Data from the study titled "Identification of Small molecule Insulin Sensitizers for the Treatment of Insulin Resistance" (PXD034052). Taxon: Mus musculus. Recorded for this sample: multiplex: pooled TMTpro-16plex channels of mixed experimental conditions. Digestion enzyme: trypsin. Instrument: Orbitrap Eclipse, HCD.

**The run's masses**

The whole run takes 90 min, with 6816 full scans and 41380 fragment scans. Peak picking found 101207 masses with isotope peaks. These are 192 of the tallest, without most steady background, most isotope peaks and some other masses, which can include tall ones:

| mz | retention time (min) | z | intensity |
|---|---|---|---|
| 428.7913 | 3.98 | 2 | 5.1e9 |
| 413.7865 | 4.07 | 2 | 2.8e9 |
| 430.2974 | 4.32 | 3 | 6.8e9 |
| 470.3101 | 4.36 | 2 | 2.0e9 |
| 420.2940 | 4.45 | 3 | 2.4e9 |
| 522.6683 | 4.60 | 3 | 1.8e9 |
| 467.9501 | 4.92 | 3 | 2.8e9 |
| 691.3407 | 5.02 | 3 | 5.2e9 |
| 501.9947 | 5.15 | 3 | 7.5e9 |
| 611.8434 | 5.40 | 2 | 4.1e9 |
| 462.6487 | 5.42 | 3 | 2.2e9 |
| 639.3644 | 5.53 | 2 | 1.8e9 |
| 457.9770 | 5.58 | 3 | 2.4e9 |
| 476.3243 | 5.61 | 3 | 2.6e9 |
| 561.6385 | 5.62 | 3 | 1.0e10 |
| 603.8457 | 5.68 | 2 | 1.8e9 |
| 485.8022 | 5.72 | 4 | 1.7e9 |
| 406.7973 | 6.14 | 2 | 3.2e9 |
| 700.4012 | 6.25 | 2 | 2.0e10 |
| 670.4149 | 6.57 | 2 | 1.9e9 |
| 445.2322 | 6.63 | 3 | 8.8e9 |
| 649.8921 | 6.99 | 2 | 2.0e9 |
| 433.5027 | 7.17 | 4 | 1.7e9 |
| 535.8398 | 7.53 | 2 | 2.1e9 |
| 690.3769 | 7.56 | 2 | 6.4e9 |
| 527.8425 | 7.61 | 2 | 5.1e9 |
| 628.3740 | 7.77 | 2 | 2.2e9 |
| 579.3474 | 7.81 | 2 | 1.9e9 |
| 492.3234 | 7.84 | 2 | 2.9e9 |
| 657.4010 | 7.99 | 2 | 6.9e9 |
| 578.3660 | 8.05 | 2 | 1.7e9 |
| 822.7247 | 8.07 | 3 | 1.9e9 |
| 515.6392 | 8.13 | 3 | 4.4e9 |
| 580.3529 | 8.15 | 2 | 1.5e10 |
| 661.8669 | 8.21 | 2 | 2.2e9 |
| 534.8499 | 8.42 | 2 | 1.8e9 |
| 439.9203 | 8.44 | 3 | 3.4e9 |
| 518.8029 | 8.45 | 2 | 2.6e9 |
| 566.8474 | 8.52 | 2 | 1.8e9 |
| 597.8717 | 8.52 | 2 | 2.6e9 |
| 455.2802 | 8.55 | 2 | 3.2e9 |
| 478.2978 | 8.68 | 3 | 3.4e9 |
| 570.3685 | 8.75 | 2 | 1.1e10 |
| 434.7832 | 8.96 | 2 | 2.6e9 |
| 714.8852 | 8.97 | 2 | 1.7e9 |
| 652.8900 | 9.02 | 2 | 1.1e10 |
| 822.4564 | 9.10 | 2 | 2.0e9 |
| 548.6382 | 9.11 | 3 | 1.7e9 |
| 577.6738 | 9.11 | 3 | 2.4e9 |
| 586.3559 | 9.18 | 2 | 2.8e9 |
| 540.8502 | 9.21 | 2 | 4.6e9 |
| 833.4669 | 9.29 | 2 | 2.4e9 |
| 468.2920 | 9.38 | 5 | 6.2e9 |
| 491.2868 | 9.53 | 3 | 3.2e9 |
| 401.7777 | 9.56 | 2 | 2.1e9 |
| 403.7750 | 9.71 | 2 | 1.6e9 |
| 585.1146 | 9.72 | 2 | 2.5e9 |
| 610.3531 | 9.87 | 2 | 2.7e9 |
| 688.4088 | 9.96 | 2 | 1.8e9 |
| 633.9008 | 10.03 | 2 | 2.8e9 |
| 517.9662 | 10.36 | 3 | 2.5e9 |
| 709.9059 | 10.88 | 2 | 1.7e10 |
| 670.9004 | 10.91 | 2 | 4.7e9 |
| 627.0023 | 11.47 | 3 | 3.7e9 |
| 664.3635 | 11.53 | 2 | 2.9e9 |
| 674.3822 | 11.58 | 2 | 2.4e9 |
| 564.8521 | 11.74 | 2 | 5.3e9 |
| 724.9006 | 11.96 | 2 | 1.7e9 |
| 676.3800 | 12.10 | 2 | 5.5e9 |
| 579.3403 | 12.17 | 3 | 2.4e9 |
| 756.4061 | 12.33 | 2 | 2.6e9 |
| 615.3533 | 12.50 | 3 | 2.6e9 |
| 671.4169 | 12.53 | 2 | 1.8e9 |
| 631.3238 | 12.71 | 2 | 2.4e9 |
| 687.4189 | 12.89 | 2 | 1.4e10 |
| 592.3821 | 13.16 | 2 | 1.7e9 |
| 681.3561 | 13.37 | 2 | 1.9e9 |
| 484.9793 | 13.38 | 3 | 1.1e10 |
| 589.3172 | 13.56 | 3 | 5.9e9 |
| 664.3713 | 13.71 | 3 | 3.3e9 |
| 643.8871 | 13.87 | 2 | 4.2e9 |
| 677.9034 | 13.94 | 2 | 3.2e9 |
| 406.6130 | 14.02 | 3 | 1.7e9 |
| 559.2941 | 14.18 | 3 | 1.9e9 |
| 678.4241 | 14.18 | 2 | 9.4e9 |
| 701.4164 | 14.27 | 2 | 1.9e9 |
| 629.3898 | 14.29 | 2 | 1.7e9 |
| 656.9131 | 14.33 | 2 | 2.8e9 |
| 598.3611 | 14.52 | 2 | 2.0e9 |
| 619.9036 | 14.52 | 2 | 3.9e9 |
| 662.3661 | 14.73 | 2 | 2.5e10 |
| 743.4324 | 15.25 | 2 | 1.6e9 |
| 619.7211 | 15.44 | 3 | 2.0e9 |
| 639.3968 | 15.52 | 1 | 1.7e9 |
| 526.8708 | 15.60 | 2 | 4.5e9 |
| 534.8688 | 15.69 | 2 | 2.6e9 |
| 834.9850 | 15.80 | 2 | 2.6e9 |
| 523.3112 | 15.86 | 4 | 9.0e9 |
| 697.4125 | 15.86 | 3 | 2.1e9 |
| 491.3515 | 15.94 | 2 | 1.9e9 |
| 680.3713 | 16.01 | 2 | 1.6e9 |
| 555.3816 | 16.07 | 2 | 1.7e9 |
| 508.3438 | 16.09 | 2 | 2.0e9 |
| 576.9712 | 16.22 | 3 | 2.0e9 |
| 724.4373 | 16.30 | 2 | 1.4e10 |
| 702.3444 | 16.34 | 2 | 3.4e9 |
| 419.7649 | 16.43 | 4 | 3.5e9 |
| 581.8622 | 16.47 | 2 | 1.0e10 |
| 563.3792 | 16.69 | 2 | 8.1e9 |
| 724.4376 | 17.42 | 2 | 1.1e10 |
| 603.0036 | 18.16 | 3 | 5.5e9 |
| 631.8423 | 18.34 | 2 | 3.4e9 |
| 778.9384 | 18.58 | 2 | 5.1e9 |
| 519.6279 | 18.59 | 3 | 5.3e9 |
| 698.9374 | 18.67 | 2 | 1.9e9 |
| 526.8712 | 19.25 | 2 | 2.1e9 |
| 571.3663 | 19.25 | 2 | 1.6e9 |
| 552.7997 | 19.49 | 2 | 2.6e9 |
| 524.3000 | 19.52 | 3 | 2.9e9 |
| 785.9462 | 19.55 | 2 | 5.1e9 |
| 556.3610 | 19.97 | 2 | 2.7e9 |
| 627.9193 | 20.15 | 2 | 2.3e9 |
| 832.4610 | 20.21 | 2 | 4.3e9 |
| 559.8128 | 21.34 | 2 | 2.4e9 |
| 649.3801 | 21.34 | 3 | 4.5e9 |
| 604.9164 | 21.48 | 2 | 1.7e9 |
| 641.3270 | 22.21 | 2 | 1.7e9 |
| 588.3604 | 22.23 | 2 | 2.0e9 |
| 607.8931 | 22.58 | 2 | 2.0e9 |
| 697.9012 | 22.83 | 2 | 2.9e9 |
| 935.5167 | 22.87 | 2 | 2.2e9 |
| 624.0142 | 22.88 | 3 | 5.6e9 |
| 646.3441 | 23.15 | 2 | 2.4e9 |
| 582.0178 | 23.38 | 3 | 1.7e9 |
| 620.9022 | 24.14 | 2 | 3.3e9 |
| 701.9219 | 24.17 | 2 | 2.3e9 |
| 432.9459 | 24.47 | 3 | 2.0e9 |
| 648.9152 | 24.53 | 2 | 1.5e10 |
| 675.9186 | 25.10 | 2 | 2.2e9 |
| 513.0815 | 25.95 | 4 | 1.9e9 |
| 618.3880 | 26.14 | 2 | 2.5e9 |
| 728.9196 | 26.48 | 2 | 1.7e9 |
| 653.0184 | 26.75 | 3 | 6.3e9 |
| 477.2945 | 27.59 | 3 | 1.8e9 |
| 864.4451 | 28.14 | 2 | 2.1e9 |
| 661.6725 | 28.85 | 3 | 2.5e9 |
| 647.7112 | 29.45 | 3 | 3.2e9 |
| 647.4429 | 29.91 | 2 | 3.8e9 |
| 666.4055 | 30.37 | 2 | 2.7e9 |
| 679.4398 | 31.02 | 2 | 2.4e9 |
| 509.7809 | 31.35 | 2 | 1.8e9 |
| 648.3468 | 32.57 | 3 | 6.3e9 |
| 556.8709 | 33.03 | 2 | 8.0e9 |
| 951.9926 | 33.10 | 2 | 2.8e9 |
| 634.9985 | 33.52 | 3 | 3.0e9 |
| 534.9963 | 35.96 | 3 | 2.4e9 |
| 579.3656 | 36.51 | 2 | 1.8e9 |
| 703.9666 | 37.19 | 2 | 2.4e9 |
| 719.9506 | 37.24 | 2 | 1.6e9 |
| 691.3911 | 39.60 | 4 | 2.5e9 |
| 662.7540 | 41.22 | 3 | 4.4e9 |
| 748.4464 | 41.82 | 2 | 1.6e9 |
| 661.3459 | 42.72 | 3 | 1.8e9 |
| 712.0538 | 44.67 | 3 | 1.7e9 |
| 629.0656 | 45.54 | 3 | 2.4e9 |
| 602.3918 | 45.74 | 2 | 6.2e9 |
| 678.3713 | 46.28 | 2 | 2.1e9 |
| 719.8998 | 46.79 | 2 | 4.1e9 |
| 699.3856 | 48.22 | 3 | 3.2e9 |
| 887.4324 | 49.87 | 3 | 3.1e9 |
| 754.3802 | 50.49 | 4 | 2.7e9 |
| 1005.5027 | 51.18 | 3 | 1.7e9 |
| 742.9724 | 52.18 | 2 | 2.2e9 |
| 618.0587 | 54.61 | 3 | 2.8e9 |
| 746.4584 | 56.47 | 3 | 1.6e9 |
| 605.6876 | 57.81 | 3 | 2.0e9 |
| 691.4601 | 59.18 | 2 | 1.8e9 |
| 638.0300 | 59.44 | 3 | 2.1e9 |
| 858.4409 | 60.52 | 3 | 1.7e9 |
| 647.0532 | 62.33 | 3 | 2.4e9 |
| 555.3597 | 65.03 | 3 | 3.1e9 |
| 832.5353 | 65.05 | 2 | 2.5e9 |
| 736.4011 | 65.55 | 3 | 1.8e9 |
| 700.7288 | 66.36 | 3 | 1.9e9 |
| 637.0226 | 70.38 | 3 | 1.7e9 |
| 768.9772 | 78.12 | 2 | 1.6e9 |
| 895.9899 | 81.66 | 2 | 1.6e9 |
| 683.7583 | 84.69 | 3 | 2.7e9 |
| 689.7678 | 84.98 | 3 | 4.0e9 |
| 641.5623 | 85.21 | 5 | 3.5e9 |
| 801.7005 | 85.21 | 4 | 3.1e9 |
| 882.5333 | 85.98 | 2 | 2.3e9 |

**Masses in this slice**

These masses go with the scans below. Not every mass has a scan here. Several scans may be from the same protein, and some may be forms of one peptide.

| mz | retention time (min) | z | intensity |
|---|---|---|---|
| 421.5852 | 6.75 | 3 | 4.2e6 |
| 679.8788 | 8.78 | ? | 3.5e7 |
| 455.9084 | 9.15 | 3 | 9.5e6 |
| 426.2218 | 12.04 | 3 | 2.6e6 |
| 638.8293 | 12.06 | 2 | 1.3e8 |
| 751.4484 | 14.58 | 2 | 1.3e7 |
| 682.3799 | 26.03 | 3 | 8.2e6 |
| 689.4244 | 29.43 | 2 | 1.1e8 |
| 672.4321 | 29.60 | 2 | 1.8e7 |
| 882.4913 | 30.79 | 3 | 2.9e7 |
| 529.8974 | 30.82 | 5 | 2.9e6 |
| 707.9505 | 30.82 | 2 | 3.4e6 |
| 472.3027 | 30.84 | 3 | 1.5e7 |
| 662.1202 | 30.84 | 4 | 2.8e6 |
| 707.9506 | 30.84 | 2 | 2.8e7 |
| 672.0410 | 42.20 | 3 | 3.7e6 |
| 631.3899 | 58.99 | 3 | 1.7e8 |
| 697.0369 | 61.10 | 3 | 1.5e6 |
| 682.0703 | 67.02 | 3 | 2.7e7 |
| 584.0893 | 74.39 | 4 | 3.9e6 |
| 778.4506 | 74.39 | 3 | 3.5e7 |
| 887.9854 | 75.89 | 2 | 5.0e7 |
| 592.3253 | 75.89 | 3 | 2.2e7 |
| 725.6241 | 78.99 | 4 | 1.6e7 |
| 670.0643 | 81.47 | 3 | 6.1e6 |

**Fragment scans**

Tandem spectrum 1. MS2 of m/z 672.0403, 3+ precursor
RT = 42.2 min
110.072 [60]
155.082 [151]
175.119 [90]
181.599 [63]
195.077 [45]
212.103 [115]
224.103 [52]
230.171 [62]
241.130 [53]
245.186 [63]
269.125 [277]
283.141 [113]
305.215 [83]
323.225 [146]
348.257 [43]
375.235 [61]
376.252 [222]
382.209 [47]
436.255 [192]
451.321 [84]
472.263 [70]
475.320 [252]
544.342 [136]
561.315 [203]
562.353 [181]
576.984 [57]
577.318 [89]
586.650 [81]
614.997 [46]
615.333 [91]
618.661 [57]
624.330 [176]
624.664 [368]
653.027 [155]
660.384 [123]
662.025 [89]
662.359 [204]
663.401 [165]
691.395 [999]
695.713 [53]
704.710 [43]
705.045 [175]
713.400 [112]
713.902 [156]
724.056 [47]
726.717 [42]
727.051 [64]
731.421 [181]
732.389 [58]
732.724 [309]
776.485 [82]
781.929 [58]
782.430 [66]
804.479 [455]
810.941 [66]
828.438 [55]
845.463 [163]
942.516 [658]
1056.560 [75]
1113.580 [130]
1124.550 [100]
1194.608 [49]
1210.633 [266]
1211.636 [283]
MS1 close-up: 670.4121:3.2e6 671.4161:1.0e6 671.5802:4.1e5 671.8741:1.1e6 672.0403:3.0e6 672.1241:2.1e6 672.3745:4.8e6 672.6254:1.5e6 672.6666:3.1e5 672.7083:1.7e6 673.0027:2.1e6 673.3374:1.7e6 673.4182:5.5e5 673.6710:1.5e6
Best candidate: [+304.2071]-AVSELPGNPNAVWTVR
Reliability: confident
From: Splicing factor 3B subunit 3 (Sf3b3, Q921M3)
Marked peaks: 175.119 = y1 | 375.235 = y3 | 561.315 = y4 | 660.384 = y5 | 731.421 = y6 | 845.463 = y7 | 942.516 = y8 | 1056.560 = y9 | 1113.580 = y10 | 1210.633 = y11 | 662.359 = y12²⁺ | 376.252 = b1 | 475.320 = b2 | 562.353 = b3 | 691.395 = b4 | 804.479 = b5 | 828.438 = y7-NH3 | 544.342 = b3-H2O | 348.257 = a1 | 663.401 = a4 | 776.485 = a5 | 155.082 = int. PG | 212.103 = int. NP | 269.125 = int. PGN | 283.141 = int. PNA | 382.209 = int. LPGN | 305.215 = whole tag | 1211.636 = y11+i

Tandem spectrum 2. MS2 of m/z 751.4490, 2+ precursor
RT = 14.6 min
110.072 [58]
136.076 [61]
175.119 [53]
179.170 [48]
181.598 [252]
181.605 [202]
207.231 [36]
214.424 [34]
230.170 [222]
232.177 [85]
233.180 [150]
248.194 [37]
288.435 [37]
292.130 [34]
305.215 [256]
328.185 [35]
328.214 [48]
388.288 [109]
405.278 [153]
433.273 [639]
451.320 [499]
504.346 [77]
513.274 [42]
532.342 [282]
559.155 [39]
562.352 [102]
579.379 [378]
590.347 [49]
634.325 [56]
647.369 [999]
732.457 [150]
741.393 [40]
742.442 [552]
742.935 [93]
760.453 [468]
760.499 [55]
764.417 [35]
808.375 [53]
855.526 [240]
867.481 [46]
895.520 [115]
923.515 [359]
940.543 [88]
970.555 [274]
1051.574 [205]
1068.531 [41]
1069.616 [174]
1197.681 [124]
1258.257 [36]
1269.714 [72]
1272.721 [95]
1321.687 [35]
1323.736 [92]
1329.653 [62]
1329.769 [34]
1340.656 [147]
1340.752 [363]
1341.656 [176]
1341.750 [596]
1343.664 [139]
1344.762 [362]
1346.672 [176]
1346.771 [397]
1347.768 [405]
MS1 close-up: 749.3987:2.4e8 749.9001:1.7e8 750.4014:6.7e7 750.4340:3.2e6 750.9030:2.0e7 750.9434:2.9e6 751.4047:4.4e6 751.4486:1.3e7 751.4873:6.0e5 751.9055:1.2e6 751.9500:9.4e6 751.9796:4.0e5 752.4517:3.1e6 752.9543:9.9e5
Best candidate: [+304.2071]-QVDIYQK[+304.2071]
Reliability: confident
From: Transketolase (Tkt, P40142)
Marked peaks: 451.320 = y1 | 579.379 = y2 | 742.442 = y3 | 855.526 = y4 | 970.555 = y5 | 1069.616 = y6 | 433.273 = b1 | 532.342 = b2 | 647.369 = b3 | 760.453 = b4 | 923.515 = b5 | 1051.574 = b6 | 562.352 = y2-NH3 | 405.278 = a1 | 504.346 = a2 | 732.457 = a4 | 895.520 = a5 | 742.935 = parent-NH3²⁺ | 292.130 = int. YQ | 328.185 = int. VDI | 136.076 = imm. Y | 305.215 = whole tag

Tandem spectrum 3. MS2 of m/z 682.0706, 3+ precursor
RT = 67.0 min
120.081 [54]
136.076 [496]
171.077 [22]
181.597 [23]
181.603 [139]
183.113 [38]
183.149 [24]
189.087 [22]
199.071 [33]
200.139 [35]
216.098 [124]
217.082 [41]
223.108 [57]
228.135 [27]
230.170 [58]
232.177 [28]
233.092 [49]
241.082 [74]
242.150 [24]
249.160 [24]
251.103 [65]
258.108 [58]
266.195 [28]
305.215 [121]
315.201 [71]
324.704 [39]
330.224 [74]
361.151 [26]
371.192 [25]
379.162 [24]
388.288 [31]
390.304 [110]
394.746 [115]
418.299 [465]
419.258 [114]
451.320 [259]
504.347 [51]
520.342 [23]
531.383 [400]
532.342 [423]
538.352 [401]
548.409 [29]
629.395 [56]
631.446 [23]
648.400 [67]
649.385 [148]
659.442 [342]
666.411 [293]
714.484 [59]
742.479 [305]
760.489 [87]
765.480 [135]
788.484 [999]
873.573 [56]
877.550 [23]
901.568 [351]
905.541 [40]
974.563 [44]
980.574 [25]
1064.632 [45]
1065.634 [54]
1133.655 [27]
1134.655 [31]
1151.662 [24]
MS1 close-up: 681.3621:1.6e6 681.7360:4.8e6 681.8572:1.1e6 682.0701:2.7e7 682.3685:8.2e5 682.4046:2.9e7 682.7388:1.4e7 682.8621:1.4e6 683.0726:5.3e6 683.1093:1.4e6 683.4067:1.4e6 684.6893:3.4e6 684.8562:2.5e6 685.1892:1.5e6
Best candidate: [+304.2071]-IIQEIYSQVQSK[+304.2071]
Reliability: confident
From: Transketolase (Tkt, P40142)
Marked peaks: 451.320 = y1 | 538.352 = y2 | 666.411 = y3 | 765.480 = y4 | 980.574 = y6 | 418.299 = b1 | 531.383 = b2 | 659.442 = b3 | 788.484 = b4 | 901.568 = b5 | 1064.632 = b6 | 1151.662 = b7 | 520.342 = y2-H2O | 648.400 = y3-H2O | 649.385 = y3-NH3 | 324.704 = y3-H2O²⁺ | 1133.655 = b7-H2O | 390.304 = a1 | 631.446 = a3 | 760.489 = a4 | 873.573 = a5 | 200.139 = int. QV-CO | 216.098 = int. SQ | 223.108 = int. YS-CO | 228.135 = int. QV | 233.092 = int. YS-H2O | 242.150 = int. IQ | 251.103 = int. YS | 258.108 = int. QE | 361.151 = int. YSQ-H2O | 371.192 = int. IQE | 379.162 = int. YSQ | 136.076 = imm. Y | 305.215 = whole tag | 1065.634 = b6+i | 1134.655 = b7-H2O+i

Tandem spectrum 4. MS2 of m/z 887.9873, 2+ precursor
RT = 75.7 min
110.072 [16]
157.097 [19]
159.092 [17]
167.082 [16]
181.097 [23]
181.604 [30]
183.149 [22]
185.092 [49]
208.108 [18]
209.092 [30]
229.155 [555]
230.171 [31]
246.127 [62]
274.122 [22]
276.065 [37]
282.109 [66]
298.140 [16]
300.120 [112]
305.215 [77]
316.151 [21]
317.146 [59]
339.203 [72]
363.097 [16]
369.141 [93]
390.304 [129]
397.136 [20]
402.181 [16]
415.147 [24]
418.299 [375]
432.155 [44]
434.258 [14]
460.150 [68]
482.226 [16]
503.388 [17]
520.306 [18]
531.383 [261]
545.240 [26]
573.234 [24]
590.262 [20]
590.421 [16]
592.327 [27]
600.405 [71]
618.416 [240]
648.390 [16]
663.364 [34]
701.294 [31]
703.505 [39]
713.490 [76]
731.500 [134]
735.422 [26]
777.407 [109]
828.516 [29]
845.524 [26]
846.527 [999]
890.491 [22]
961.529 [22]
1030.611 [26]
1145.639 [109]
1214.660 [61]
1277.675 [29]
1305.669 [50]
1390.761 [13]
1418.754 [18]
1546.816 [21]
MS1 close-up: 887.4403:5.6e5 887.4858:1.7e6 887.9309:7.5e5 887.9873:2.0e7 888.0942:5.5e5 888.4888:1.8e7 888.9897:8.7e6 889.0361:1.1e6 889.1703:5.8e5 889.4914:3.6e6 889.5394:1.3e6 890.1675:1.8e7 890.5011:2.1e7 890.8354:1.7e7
Best candidate: [+304.2071]-IISLDPSDC[+57.0215]LQPL
Reliability: confident
From: Splicing factor 3B subunit 3 (Sf3b3, Q921M3)
Marked peaks: 229.155 = y2 | 418.299 = b1 | 531.383 = b2 | 618.416 = b3 | 731.500 = b4 | 846.527 = b5 | 1030.611 = b7 | 1145.639 = b8 | 1305.669 = b9 | 1418.754 = b10 | 1546.816 = b11 | 339.203 = y3-H2O | 600.405 = b3-H2O | 713.490 = b4-H2O | 828.516 = b5-H2O | 390.304 = a1 | 503.388 = a2 | 590.421 = a3 | 703.505 = a4 | 1277.675 = a9 | 1390.761 = a10 | 157.097 = int. PS-CO | 167.082 = int. PS-H2O | 185.092 = int. PS | 246.127 = int. C[+57.0215]L-CO | 274.122 = int. C[+57.0215]L | 276.065 = int. DC[+57.0215] | 282.109 = int. DPS-H2O | 298.140 = int. SLD-H2O | 300.120 = int. DPS | 316.151 = int. SLD | 363.097 = int. SDC[+57.0215] | 402.181 = int. C[+57.0215]LQ | 415.147 = int. DPSD | 460.150 = int. PSDC[+57.0215] | 573.234 = int. PSDC[+57.0215]L | 701.294 = int. PSDC[+57.0215]LQ | 305.215 = whole tag

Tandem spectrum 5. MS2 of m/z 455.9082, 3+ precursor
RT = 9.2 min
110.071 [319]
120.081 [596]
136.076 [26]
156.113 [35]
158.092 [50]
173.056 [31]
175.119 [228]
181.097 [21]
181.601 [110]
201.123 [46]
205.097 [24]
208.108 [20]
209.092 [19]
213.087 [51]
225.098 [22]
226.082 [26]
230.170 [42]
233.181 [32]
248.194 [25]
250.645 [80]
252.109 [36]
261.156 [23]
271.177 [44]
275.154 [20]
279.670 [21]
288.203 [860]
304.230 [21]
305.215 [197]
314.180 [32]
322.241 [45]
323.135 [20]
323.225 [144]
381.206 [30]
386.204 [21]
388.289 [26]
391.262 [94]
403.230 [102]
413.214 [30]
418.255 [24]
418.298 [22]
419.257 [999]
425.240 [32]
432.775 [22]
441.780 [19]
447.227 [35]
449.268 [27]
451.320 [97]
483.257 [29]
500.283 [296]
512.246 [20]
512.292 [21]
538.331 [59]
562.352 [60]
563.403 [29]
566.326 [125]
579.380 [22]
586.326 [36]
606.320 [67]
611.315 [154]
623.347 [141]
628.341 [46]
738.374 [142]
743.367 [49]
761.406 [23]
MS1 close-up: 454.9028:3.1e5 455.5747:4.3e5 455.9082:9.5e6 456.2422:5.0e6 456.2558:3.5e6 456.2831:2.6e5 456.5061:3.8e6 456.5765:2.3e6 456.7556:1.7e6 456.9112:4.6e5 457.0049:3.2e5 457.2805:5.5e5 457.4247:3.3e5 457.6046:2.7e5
Best candidate: [+304.2071]-NFGDQPDIR
Reliability: confident
From: Splicing factor 3B subunit 3 (Sf3b3, Q921M3)
Marked peaks: 175.119 = y1 | 288.203 = y2 | 403.230 = y3 | 500.283 = y4 | 250.645 = y4²⁺ | 628.341 = y5 | 743.367 = y6 | 419.257 = b1 | 566.326 = b2 | 623.347 = b3 | 738.374 = b4 | 158.092 = y1-NH3 | 271.177 = y2-NH3 | 386.204 = y3-NH3 | 483.257 = y4-NH3 | 611.315 = y5-NH3 | 606.320 = b3-NH3 | 391.262 = a1 | 538.331 = a2 | 173.056 = int. GD | 205.097 = int. FG | 213.087 = int. PD | 120.081 = imm. F | 305.215 = whole tag

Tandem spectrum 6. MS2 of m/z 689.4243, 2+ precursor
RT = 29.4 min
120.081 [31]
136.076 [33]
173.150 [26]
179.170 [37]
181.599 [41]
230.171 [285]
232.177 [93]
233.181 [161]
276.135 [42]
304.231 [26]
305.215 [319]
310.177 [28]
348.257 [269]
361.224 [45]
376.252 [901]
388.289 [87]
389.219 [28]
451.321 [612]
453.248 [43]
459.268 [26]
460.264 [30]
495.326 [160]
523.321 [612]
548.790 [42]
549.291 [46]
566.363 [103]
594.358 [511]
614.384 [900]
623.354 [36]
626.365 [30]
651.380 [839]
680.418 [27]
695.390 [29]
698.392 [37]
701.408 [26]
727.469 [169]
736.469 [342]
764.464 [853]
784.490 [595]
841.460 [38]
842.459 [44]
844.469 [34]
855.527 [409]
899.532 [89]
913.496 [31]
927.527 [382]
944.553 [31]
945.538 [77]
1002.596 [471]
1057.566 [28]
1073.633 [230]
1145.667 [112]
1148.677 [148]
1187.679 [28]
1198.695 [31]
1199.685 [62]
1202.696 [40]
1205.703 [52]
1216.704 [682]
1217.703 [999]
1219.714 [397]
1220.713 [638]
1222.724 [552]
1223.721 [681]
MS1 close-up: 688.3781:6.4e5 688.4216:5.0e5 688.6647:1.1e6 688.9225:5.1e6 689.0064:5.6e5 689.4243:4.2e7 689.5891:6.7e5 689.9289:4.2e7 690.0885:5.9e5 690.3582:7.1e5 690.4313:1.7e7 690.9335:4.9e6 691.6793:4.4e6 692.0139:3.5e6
Best candidate: [+304.2071]-AFAGIYK[+304.2071]
Reliability: confident
From: Transketolase (Tkt, P40142)
Marked peaks: 451.321 = y1 | 614.384 = y2 | 727.469 = y3 | 784.490 = y4 | 855.527 = y5 | 1002.596 = y6 | 376.252 = b1 | 523.321 = b2 | 594.358 = b3 | 651.380 = b4 | 764.464 = b5 | 927.527 = b6 | 348.257 = a1 | 495.326 = a2 | 566.363 = a3 | 736.469 = a5 | 899.532 = a6 | 680.418 = parent-H2O²⁺ | 276.135 = int. FAG | 389.219 = int. FAGI | 120.081 = imm. F | 136.076 = imm. Y | 305.215 = whole tag

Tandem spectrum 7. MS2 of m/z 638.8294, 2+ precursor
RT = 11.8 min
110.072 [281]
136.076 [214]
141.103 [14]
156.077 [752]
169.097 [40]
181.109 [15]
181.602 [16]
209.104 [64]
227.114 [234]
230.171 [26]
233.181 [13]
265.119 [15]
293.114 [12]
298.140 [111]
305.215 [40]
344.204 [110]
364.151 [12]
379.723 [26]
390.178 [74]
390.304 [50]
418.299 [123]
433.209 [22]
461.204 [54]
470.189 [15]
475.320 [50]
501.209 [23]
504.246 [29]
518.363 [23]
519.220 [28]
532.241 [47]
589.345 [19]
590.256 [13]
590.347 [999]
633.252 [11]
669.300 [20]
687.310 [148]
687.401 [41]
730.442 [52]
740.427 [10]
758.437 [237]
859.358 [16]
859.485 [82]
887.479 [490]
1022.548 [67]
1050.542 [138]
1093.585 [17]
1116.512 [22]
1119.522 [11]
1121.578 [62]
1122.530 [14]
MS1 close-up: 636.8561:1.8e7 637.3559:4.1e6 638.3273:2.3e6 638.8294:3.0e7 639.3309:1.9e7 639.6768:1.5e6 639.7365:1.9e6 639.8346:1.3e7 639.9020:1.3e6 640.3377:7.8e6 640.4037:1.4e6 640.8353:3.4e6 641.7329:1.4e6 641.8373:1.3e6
Best candidate: [+304.2071]-LGDPAEYAH
Reliability: confident
From: 3-hydroxyacyl-CoA dehydrogenase type-2 (Hsd17b10, O08756)
Marked peaks: 156.077 = y1 | 227.114 = y2 | 390.178 = y3 | 519.220 = y4 | 590.256 = y5 | 687.310 = y6 | 859.358 = y8 | 418.299 = b1 | 475.320 = b2 | 590.347 = b3 | 687.401 = b4 | 758.437 = b5 | 887.479 = b6 | 1050.542 = b7 | 1121.578 = b8 | 209.104 = y2-H2O | 501.209 = y4-H2O | 669.300 = y6-H2O | 740.427 = b5-H2O | 390.304 = a1 | 730.442 = a5 | 859.485 = a6 | 1022.548 = a7 | 1093.585 = a8 | 141.103 = int. PA-CO | 169.097 = int. PA | 265.119 = int. EY-CO | 293.114 = int. EY | 298.140 = int. PAE | 364.151 = int. AEY | 461.204 = int. PAEY | 532.241 = int. PAEYA | 110.072 = imm. H | 136.076 = imm. Y | 305.215 = whole tag

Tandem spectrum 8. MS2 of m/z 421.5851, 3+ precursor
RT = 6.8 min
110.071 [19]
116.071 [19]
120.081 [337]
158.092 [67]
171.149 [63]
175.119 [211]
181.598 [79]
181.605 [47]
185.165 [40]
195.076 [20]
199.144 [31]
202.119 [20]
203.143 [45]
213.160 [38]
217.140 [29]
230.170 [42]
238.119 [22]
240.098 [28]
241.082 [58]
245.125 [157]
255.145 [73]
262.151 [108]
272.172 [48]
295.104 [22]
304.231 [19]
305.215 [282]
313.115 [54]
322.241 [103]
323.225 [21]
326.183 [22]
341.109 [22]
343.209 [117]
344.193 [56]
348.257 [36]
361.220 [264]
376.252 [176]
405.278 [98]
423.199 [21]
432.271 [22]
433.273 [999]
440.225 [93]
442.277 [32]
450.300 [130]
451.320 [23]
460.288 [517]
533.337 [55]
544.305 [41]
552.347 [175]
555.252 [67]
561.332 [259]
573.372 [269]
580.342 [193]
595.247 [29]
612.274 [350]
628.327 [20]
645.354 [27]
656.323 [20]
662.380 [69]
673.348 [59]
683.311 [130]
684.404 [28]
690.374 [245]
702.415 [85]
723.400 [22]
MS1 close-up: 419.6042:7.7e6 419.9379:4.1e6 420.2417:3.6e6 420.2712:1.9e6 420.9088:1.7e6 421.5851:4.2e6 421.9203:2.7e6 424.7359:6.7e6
Best candidate: [+304.2071]-QQEIVVSR
Reliability: confident
From: Splicing factor 3B subunit 3 (Sf3b3, Q921M3)
Marked peaks: 175.119 = y1 | 262.151 = y2 | 361.220 = y3 | 460.288 = y4 | 573.372 = y5 | 702.415 = y6 | 433.273 = b1 | 561.332 = b2 | 690.374 = b3 | 158.092 = y1-NH3 | 245.125 = y2-NH3 | 343.209 = y3-H2O | 344.193 = y3-NH3 | 442.277 = y4-H2O | 684.404 = y6-H2O | 544.305 = b2-NH3 | 673.348 = b3-NH3 | 405.278 = a1 | 533.337 = a2 | 662.380 = a3 | 171.149 = int. VV-CO | 185.165 = int. IV-CO | 199.144 = int. VV | 213.160 = int. IV | 305.215 = whole tag

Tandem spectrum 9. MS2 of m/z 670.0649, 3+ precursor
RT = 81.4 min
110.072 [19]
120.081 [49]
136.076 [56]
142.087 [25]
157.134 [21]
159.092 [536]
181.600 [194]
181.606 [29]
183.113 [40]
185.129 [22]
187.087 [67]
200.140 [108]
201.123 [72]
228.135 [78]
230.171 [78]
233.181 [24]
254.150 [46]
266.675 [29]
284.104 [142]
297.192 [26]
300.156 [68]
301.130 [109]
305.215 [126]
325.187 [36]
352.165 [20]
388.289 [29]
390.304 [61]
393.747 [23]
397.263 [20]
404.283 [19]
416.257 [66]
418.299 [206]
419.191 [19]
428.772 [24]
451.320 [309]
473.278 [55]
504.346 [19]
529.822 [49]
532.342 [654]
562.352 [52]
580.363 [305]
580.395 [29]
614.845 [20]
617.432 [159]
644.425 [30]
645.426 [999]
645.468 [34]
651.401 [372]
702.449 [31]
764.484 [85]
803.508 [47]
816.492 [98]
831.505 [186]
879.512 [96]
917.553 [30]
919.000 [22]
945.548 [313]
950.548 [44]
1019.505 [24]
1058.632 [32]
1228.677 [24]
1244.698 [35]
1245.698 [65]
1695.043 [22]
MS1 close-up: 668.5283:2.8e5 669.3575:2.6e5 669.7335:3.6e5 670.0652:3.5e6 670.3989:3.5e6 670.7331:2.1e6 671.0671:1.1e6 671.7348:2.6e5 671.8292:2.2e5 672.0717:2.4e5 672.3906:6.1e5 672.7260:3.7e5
Best candidate: [+304.2071]-LNIWNIADIAEK[+304.2071]
Reliability: confident
From: WD repeat-containing protein 7 (Wdr7, Q920I9)
Marked peaks: 451.320 = y1 | 580.363 = y2 | 651.401 = y3 | 764.484 = y4 | 879.512 = y5 | 950.548 = y6 | 418.299 = b1 | 532.342 = b2 | 645.426 = b3 | 831.505 = b4 | 945.548 = b5 | 1058.632 = b6 | 1244.698 = b8 | 562.352 = y2-H2O | 390.304 = a1 | 504.346 = a2 | 617.432 = a3 | 803.508 = a4 | 917.553 = a5 | 157.134 = int. IA-CO | 185.129 = int. IA | 200.140 = int. NI-CO | 228.135 = int. NI | 300.156 = int. IAD | 301.130 = int. WN | 159.092 = imm. W | 305.215 = whole tag

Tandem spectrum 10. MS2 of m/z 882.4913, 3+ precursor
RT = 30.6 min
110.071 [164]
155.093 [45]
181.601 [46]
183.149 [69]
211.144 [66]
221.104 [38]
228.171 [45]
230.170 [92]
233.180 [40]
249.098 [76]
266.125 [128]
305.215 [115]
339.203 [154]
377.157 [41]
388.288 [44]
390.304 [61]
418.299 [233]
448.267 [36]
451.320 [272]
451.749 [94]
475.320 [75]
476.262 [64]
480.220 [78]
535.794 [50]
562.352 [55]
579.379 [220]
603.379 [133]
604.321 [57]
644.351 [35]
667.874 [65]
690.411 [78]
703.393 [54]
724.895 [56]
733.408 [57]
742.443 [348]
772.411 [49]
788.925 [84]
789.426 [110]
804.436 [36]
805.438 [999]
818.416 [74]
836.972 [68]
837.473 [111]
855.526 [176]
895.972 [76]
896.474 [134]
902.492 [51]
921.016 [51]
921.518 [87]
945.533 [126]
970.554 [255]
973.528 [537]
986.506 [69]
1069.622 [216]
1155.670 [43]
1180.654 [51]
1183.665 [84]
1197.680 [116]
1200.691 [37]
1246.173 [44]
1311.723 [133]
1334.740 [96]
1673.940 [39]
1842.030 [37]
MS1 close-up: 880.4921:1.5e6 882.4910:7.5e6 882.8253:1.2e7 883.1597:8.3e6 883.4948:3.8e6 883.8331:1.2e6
Relative to scan 2, the neutral mass is about 1143.57 Da heavier. Shared peaks include scan 2's y1, y2, y3, y4, y5 and y6.
Best candidate: [+304.2071]-LGQSDPAPLQHQVDIYQK[+304.2071]
Reliability: confident
From: Transketolase (Tkt, P40142)
Marked peaks: 451.320 = y1 | 579.379 = y2 | 742.443 = y3 | 855.526 = y4 | 970.554 = y5 | 1069.622 = y6 | 1197.680 = y7 | 1334.740 = y8 | 667.874 = y8²⁺ | 836.972 = y11²⁺ | 921.016 = y13²⁺ | 418.299 = b1 | 475.320 = b2 | 603.379 = b3 | 690.411 = b4 | 805.438 = b5 | 902.492 = b6 | 973.528 = b7 | 1183.665 = b9 | 1311.723 = b10 | 724.895 = b11²⁺ | 788.925 = b12²⁺ | 895.972 = b14²⁺ | 562.352 = y2-NH3 | 1180.654 = y7-NH3 | 390.304 = a1 | 945.533 = a7 | 1155.670 = a9 | 183.149 = int. PL-CO | 211.144 = int. PL | 266.125 = int. QH | 339.203 = int. PLQ | 476.262 = int. PLQH | 480.220 = int. HQVD | 604.321 = int. PLQHQ | 644.351 = int. PAPLQH | 703.393 = int. PLQHQV | 110.071 = imm. H | 305.215 = whole tag | 789.426 = b12²⁺+i | 837.473 = y11²⁺+i | 896.474 = b14²⁺+i | 921.518 = y13²⁺+i

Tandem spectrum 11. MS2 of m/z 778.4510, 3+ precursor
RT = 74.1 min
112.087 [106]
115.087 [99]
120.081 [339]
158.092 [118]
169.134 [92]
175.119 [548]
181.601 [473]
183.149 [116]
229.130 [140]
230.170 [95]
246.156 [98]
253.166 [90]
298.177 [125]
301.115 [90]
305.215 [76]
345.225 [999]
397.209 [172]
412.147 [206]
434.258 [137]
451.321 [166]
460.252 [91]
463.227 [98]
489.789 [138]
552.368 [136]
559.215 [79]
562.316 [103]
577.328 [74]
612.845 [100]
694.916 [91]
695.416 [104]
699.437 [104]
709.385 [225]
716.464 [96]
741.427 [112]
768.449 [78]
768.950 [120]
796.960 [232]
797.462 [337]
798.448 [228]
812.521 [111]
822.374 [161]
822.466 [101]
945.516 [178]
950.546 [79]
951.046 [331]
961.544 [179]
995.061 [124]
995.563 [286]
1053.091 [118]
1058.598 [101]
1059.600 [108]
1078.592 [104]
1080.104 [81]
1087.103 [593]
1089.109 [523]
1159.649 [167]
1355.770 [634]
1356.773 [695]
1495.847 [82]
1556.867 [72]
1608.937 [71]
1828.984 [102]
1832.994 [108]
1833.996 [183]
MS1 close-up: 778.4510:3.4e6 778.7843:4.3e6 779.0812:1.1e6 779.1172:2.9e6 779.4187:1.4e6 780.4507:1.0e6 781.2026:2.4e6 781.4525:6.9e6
Best candidate: [+304.2071]-EAGFLRPVTIFGPIADVAR
Reliability: confident
From: Tight junction protein 1 (Tjp1, P39447)
Marked peaks: 175.119 = y1 | 246.156 = y2 | 345.225 = y3 | 460.252 = y4 | 741.427 = y7 | 798.448 = y8 | 945.516 = y9 | 1058.598 = y10 | 1159.649 = y11 | 1355.770 = y13 | 950.546 = y18²⁺ | 434.258 = b1 | 562.316 = b3 | 709.385 = b4 | 822.466 = b5 | 489.789 = b6²⁺ | 694.916 = b10²⁺ | 768.449 = b11²⁺ | 796.960 = b12²⁺ | 995.061 = b16²⁺ | 1080.104 = b18²⁺ | 158.092 = y1-NH3 | 229.130 = y2-NH3 | 961.544 = b6-NH3 | 298.177 = int. PVT | 397.209 = int. PIAD | 112.087 = imm. R-NH3 | 120.081 = imm. F | 305.215 = whole tag | 695.416 = b10²⁺+i | 768.950 = b11²⁺+i | 797.462 = b12²⁺+i | 995.563 = b16²⁺+i | 1059.600 = y10+i | 1356.773 = y13+i

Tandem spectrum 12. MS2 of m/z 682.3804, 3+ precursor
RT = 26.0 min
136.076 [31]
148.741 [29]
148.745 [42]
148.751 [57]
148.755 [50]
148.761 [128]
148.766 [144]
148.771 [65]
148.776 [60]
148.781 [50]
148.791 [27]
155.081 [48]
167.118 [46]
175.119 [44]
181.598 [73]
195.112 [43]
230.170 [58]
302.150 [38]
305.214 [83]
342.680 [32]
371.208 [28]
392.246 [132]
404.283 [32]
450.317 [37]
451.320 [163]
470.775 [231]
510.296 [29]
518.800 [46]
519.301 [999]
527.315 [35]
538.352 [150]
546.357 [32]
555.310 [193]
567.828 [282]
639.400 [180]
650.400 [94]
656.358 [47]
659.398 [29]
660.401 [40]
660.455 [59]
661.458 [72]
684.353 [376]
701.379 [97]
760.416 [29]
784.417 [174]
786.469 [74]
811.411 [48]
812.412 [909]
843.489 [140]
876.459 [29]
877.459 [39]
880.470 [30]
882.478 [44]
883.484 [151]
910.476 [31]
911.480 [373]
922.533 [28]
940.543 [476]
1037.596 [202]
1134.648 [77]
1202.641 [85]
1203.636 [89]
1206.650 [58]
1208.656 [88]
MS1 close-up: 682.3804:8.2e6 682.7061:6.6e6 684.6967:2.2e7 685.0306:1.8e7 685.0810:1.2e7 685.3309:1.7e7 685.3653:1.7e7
Best candidate: [+304.2071]-SYEQVPPPGFTSK[+304.2071]
Reliability: confident
From: Tight junction protein 1 (Tjp1, P39447)
Marked peaks: 451.320 = y1 | 538.352 = y2 | 639.400 = y3 | 786.469 = y4 | 843.489 = y5 | 940.543 = y6 | 470.775 = y6²⁺ | 1037.596 = y7 | 519.301 = y7²⁺ | 1134.648 = y8 | 567.828 = y8²⁺ | 392.246 = b1 | 555.310 = b2 | 684.353 = b3 | 812.412 = b4 | 911.480 = b5 | 1202.641 = b8 | 922.533 = y6-H2O | 510.296 = y7-H2O²⁺ | 527.315 = a2 | 656.358 = a3 | 784.417 = a4 | 883.484 = a5 | 155.081 = int. PG | 167.118 = int. PP-CO | 195.112 = int. PP | 302.150 = int. PGF | 136.076 = imm. Y | 305.214 = whole tag | 1203.636 = b8+i

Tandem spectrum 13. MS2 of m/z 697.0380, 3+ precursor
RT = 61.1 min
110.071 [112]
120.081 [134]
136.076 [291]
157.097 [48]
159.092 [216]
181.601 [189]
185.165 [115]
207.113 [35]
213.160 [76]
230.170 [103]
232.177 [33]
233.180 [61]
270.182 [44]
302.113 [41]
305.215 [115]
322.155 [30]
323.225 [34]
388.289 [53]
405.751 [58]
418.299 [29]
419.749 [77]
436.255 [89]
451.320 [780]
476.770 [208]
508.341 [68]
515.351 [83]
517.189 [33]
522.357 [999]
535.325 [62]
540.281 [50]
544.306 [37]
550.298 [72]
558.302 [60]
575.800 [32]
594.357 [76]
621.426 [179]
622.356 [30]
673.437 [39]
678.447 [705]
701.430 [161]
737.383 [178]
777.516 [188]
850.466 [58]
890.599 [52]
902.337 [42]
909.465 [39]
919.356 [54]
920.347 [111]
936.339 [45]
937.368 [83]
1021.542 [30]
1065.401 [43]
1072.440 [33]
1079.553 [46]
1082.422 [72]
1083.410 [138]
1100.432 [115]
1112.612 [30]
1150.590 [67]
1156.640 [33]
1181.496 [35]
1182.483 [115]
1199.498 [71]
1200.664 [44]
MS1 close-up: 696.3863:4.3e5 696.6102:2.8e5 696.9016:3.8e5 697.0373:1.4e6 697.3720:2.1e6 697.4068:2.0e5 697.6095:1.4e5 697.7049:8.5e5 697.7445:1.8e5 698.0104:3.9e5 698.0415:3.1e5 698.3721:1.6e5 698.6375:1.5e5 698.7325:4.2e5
Best candidate: FSNTGEDWYVLVGVAK[+304.2071]
Reliability: confident
From: Splicing factor 3B subunit 3 (Sf3b3, Q921M3)
Marked peaks: 451.320 = y1 | 522.357 = y2 | 621.426 = y3 | 678.447 = y4 | 777.516 = y5 | 890.599 = y6 | 937.368 = b8 | 1100.432 = b9 | 1199.498 = b10 | 919.356 = b8-H2O | 920.347 = b8-NH3 | 1082.422 = b9-H2O | 1083.410 = b9-NH3 | 1181.496 = b10-H2O | 1182.483 = b10-NH3 | 207.113 = a2 | 1072.440 = a9 | 157.097 = int. VG | 185.165 = int. VL-CO | 213.160 = int. VL | 270.182 = int. LVG | 302.113 = int. DW | 120.081 = imm. F | 136.076 = imm. Y | 159.092 = imm. W | 305.215 = whole tag

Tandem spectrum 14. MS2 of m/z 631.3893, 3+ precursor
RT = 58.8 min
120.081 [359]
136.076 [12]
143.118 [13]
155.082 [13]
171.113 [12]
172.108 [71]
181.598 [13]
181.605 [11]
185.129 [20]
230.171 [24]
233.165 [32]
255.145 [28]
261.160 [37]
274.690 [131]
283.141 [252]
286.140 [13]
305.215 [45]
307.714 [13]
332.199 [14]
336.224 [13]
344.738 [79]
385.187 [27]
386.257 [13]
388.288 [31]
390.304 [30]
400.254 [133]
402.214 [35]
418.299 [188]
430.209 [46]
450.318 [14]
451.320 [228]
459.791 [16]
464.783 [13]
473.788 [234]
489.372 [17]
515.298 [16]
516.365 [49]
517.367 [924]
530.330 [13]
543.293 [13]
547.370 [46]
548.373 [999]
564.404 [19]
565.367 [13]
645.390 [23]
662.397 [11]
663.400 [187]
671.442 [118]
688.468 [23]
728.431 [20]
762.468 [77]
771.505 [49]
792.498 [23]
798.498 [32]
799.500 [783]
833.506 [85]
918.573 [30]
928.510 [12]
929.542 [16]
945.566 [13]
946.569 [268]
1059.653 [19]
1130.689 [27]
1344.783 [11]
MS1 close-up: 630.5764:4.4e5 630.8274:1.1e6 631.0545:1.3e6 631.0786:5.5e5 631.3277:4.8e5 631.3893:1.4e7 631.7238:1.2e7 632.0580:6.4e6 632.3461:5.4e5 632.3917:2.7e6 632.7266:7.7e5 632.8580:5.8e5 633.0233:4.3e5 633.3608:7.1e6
Best candidate: [+304.2071]-IVPGQFLAVDPK[+304.2071]
Reliability: confident
From: Splicing factor 3B subunit 3 (Sf3b3, Q921M3)
Marked peaks: 451.320 = y1 | 548.373 = y2 | 274.690 = y2²⁺ | 663.400 = y3 | 762.468 = y4 | 833.506 = y5 | 418.299 = b1 | 517.367 = b2 | 671.442 = b4 | 799.500 = b5 | 946.569 = b6 | 1059.653 = b7 | 1130.689 = b8 | 1344.783 = b10 | 645.390 = y3-H2O | 929.542 = b6-NH3 | 390.304 = a1 | 489.372 = a2 | 771.505 = a5 | 918.573 = a6 | 143.118 = int. AV-CO | 155.082 = int. PG | 171.113 = int. AV | 185.129 = int. LA | 233.165 = int. FL-CO | 261.160 = int. FL | 283.141 = int. PGQ | 286.140 = int. AVD | 332.199 = int. FLA | 430.209 = int. PGQF | 543.293 = int. PGQFL | 120.081 = imm. F | 305.215 = whole tag

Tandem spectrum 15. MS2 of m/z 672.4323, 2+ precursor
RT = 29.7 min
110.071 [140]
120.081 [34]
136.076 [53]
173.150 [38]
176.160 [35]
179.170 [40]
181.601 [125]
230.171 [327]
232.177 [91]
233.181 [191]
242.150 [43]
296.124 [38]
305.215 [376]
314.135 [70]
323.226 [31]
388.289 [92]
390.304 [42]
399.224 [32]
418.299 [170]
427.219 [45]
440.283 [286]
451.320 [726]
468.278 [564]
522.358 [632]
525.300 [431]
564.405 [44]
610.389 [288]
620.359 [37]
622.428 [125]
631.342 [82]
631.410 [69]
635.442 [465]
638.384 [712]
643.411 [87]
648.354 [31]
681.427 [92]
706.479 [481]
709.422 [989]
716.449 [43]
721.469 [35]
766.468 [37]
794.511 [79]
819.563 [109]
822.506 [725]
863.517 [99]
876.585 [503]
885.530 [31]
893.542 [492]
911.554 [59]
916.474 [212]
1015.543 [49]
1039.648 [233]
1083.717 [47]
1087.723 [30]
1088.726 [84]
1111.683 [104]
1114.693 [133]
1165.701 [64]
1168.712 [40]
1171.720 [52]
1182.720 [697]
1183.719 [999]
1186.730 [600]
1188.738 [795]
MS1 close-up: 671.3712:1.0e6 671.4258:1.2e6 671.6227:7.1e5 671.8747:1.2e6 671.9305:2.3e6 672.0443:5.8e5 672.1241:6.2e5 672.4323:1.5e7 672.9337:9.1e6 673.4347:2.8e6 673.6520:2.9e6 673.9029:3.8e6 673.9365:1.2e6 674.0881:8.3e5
Best candidate: [+304.2071]-YGLALAK[+304.2071]
Reliability: confident
From: Transketolase (Tkt, P40142) (or a close relative)
Marked peaks: 451.320 = y1 | 522.358 = y2 | 635.442 = y3 | 706.479 = y4 | 819.563 = y5 | 876.585 = y6 | 468.278 = b1 | 525.300 = b2 | 638.384 = b3 | 709.422 = b4 | 822.506 = b5 | 893.542 = b6 | 440.283 = a1 | 610.389 = a3 | 681.427 = a4 | 794.511 = a5 | 242.150 = int. GLA | 136.076 = imm. Y | 305.215 = whole tag

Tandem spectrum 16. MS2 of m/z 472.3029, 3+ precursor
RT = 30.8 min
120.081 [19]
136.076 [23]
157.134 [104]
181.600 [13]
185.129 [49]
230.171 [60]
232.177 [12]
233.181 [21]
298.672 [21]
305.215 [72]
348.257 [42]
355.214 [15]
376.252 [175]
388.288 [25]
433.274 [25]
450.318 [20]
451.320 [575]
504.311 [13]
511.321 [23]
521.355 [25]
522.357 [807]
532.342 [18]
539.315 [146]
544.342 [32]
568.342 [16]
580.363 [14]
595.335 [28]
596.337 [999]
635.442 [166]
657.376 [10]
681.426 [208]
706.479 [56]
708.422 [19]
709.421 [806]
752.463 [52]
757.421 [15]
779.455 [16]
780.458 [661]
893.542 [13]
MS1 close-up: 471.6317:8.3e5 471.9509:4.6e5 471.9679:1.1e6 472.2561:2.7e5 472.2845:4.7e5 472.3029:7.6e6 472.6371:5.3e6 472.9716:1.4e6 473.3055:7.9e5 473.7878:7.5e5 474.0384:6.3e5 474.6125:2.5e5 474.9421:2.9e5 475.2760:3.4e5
Against scan 15, the neutral mass is about 71.04 Da heavier. Shared peaks include that scan's y1, y2, y3 and y4. Shifted by that mass: scan 15's b1 to 539.315 (b2 here), b2 to 596.337 (b3 here), b3 to 709.421 (b4 here), b4 to 780.458 (b5 here), b5 to 893.542 (b6 here).
Best candidate: [+304.2071]-AYGLALAK[+304.2071]
Reliability: confident
From: Transketolase (Tkt, P40142) (or a close relative)
Marked peaks: 451.320 = y1 | 522.357 = y2 | 635.442 = y3 | 706.479 = y4 | 376.252 = b1 | 539.315 = b2 | 596.337 = b3 | 709.421 = b4 | 780.458 = b5 | 893.542 = b6 | 348.257 = a1 | 511.321 = a2 | 568.342 = a3 | 681.426 = a4 | 752.463 = a5 | 157.134 = int. LA-CO | 185.129 = int. LA | 136.076 = imm. Y | 305.215 = whole tag

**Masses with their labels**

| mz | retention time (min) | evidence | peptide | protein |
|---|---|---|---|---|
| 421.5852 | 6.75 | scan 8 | [+304.2071]-QQEIVVSR | Sf3b3 |
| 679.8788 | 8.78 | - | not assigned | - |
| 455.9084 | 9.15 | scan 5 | [+304.2071]-NFGDQPDIR | Sf3b3 |
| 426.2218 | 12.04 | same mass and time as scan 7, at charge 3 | [+304.2071]-LGDPAEYAH | Hsd17b10 |
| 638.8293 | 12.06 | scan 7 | [+304.2071]-LGDPAEYAH | Hsd17b10 |
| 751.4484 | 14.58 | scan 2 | [+304.2071]-QVDIYQK[+304.2071] | Tkt |
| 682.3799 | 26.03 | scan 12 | [+304.2071]-SYEQVPPPGFTSK[+304.2071] | Tjp1 |
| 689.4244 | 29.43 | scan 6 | [+304.2071]-AFAGIYK[+304.2071] | Tkt |
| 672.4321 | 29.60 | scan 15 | [+304.2071]-YGLALAK[+304.2071] | Tkt (or a close relative) |
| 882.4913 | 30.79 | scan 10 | [+304.2071]-LGQSDPAPLQHQVDIYQK[+304.2071] | Tkt |
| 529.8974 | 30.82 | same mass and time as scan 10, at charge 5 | [+304.2071]-LGQSDPAPLQHQVDIYQK[+304.2071] | Tkt |
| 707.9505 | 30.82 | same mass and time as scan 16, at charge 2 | [+304.2071]-AYGLALAK[+304.2071] | Tkt (or a close relative) |
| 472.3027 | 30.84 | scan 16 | [+304.2071]-AYGLALAK[+304.2071] | Tkt (or a close relative) |
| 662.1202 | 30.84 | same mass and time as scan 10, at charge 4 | [+304.2071]-LGQSDPAPLQHQVDIYQK[+304.2071] | Tkt |
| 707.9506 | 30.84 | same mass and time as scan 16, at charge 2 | [+304.2071]-AYGLALAK[+304.2071] | Tkt (or a close relative) |
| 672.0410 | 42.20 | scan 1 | [+304.2071]-AVSELPGNPNAVWTVR | Sf3b3 |
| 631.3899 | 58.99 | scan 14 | [+304.2071]-IVPGQFLAVDPK[+304.2071] | Sf3b3 |
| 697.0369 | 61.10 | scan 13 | FSNTGEDWYVLVGVAK[+304.2071] | Sf3b3 |
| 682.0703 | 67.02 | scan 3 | [+304.2071]-IIQEIYSQVQSK[+304.2071] | Tkt |
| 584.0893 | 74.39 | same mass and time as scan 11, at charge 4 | [+304.2071]-EAGFLRPVTIFGPIADVAR | Tjp1 |
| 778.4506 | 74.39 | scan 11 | [+304.2071]-EAGFLRPVTIFGPIADVAR | Tjp1 |
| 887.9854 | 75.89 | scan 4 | [+304.2071]-IISLDPSDC[+57.0215]LQPL | Sf3b3 |
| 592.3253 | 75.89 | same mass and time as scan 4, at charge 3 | [+304.2071]-IISLDPSDC[+57.0215]LQPL | Sf3b3 |
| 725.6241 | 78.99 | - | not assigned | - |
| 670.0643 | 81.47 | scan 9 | [+304.2071]-LNIWNIADIAEK[+304.2071] | Wdr7 |

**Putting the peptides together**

- Scans 1, 4, 5, 8, 13 and 14: 6 peptides of Splicing factor 3B subunit 3 (Sf3b3, Q921M3). These scans cover residues 27-34, 115-126, 260-268, 448-463, 616-628 and 896-911 of its 1217 residues.
- Scans 2, 3, 6, 10, 15 and 16: 6 peptides of Transketolase (Tkt, P40142). These scans cover residues 168-174, 187-204, 270-281 and 320-327 of its 623 residues. 2 of the peptides could also come from a close relative.
- Scans 11 and 12: 2 peptides of Tight junction protein 1 (Tjp1, P39447). These scans cover residues 640-658 and 1197-1209 of its 1745 residues.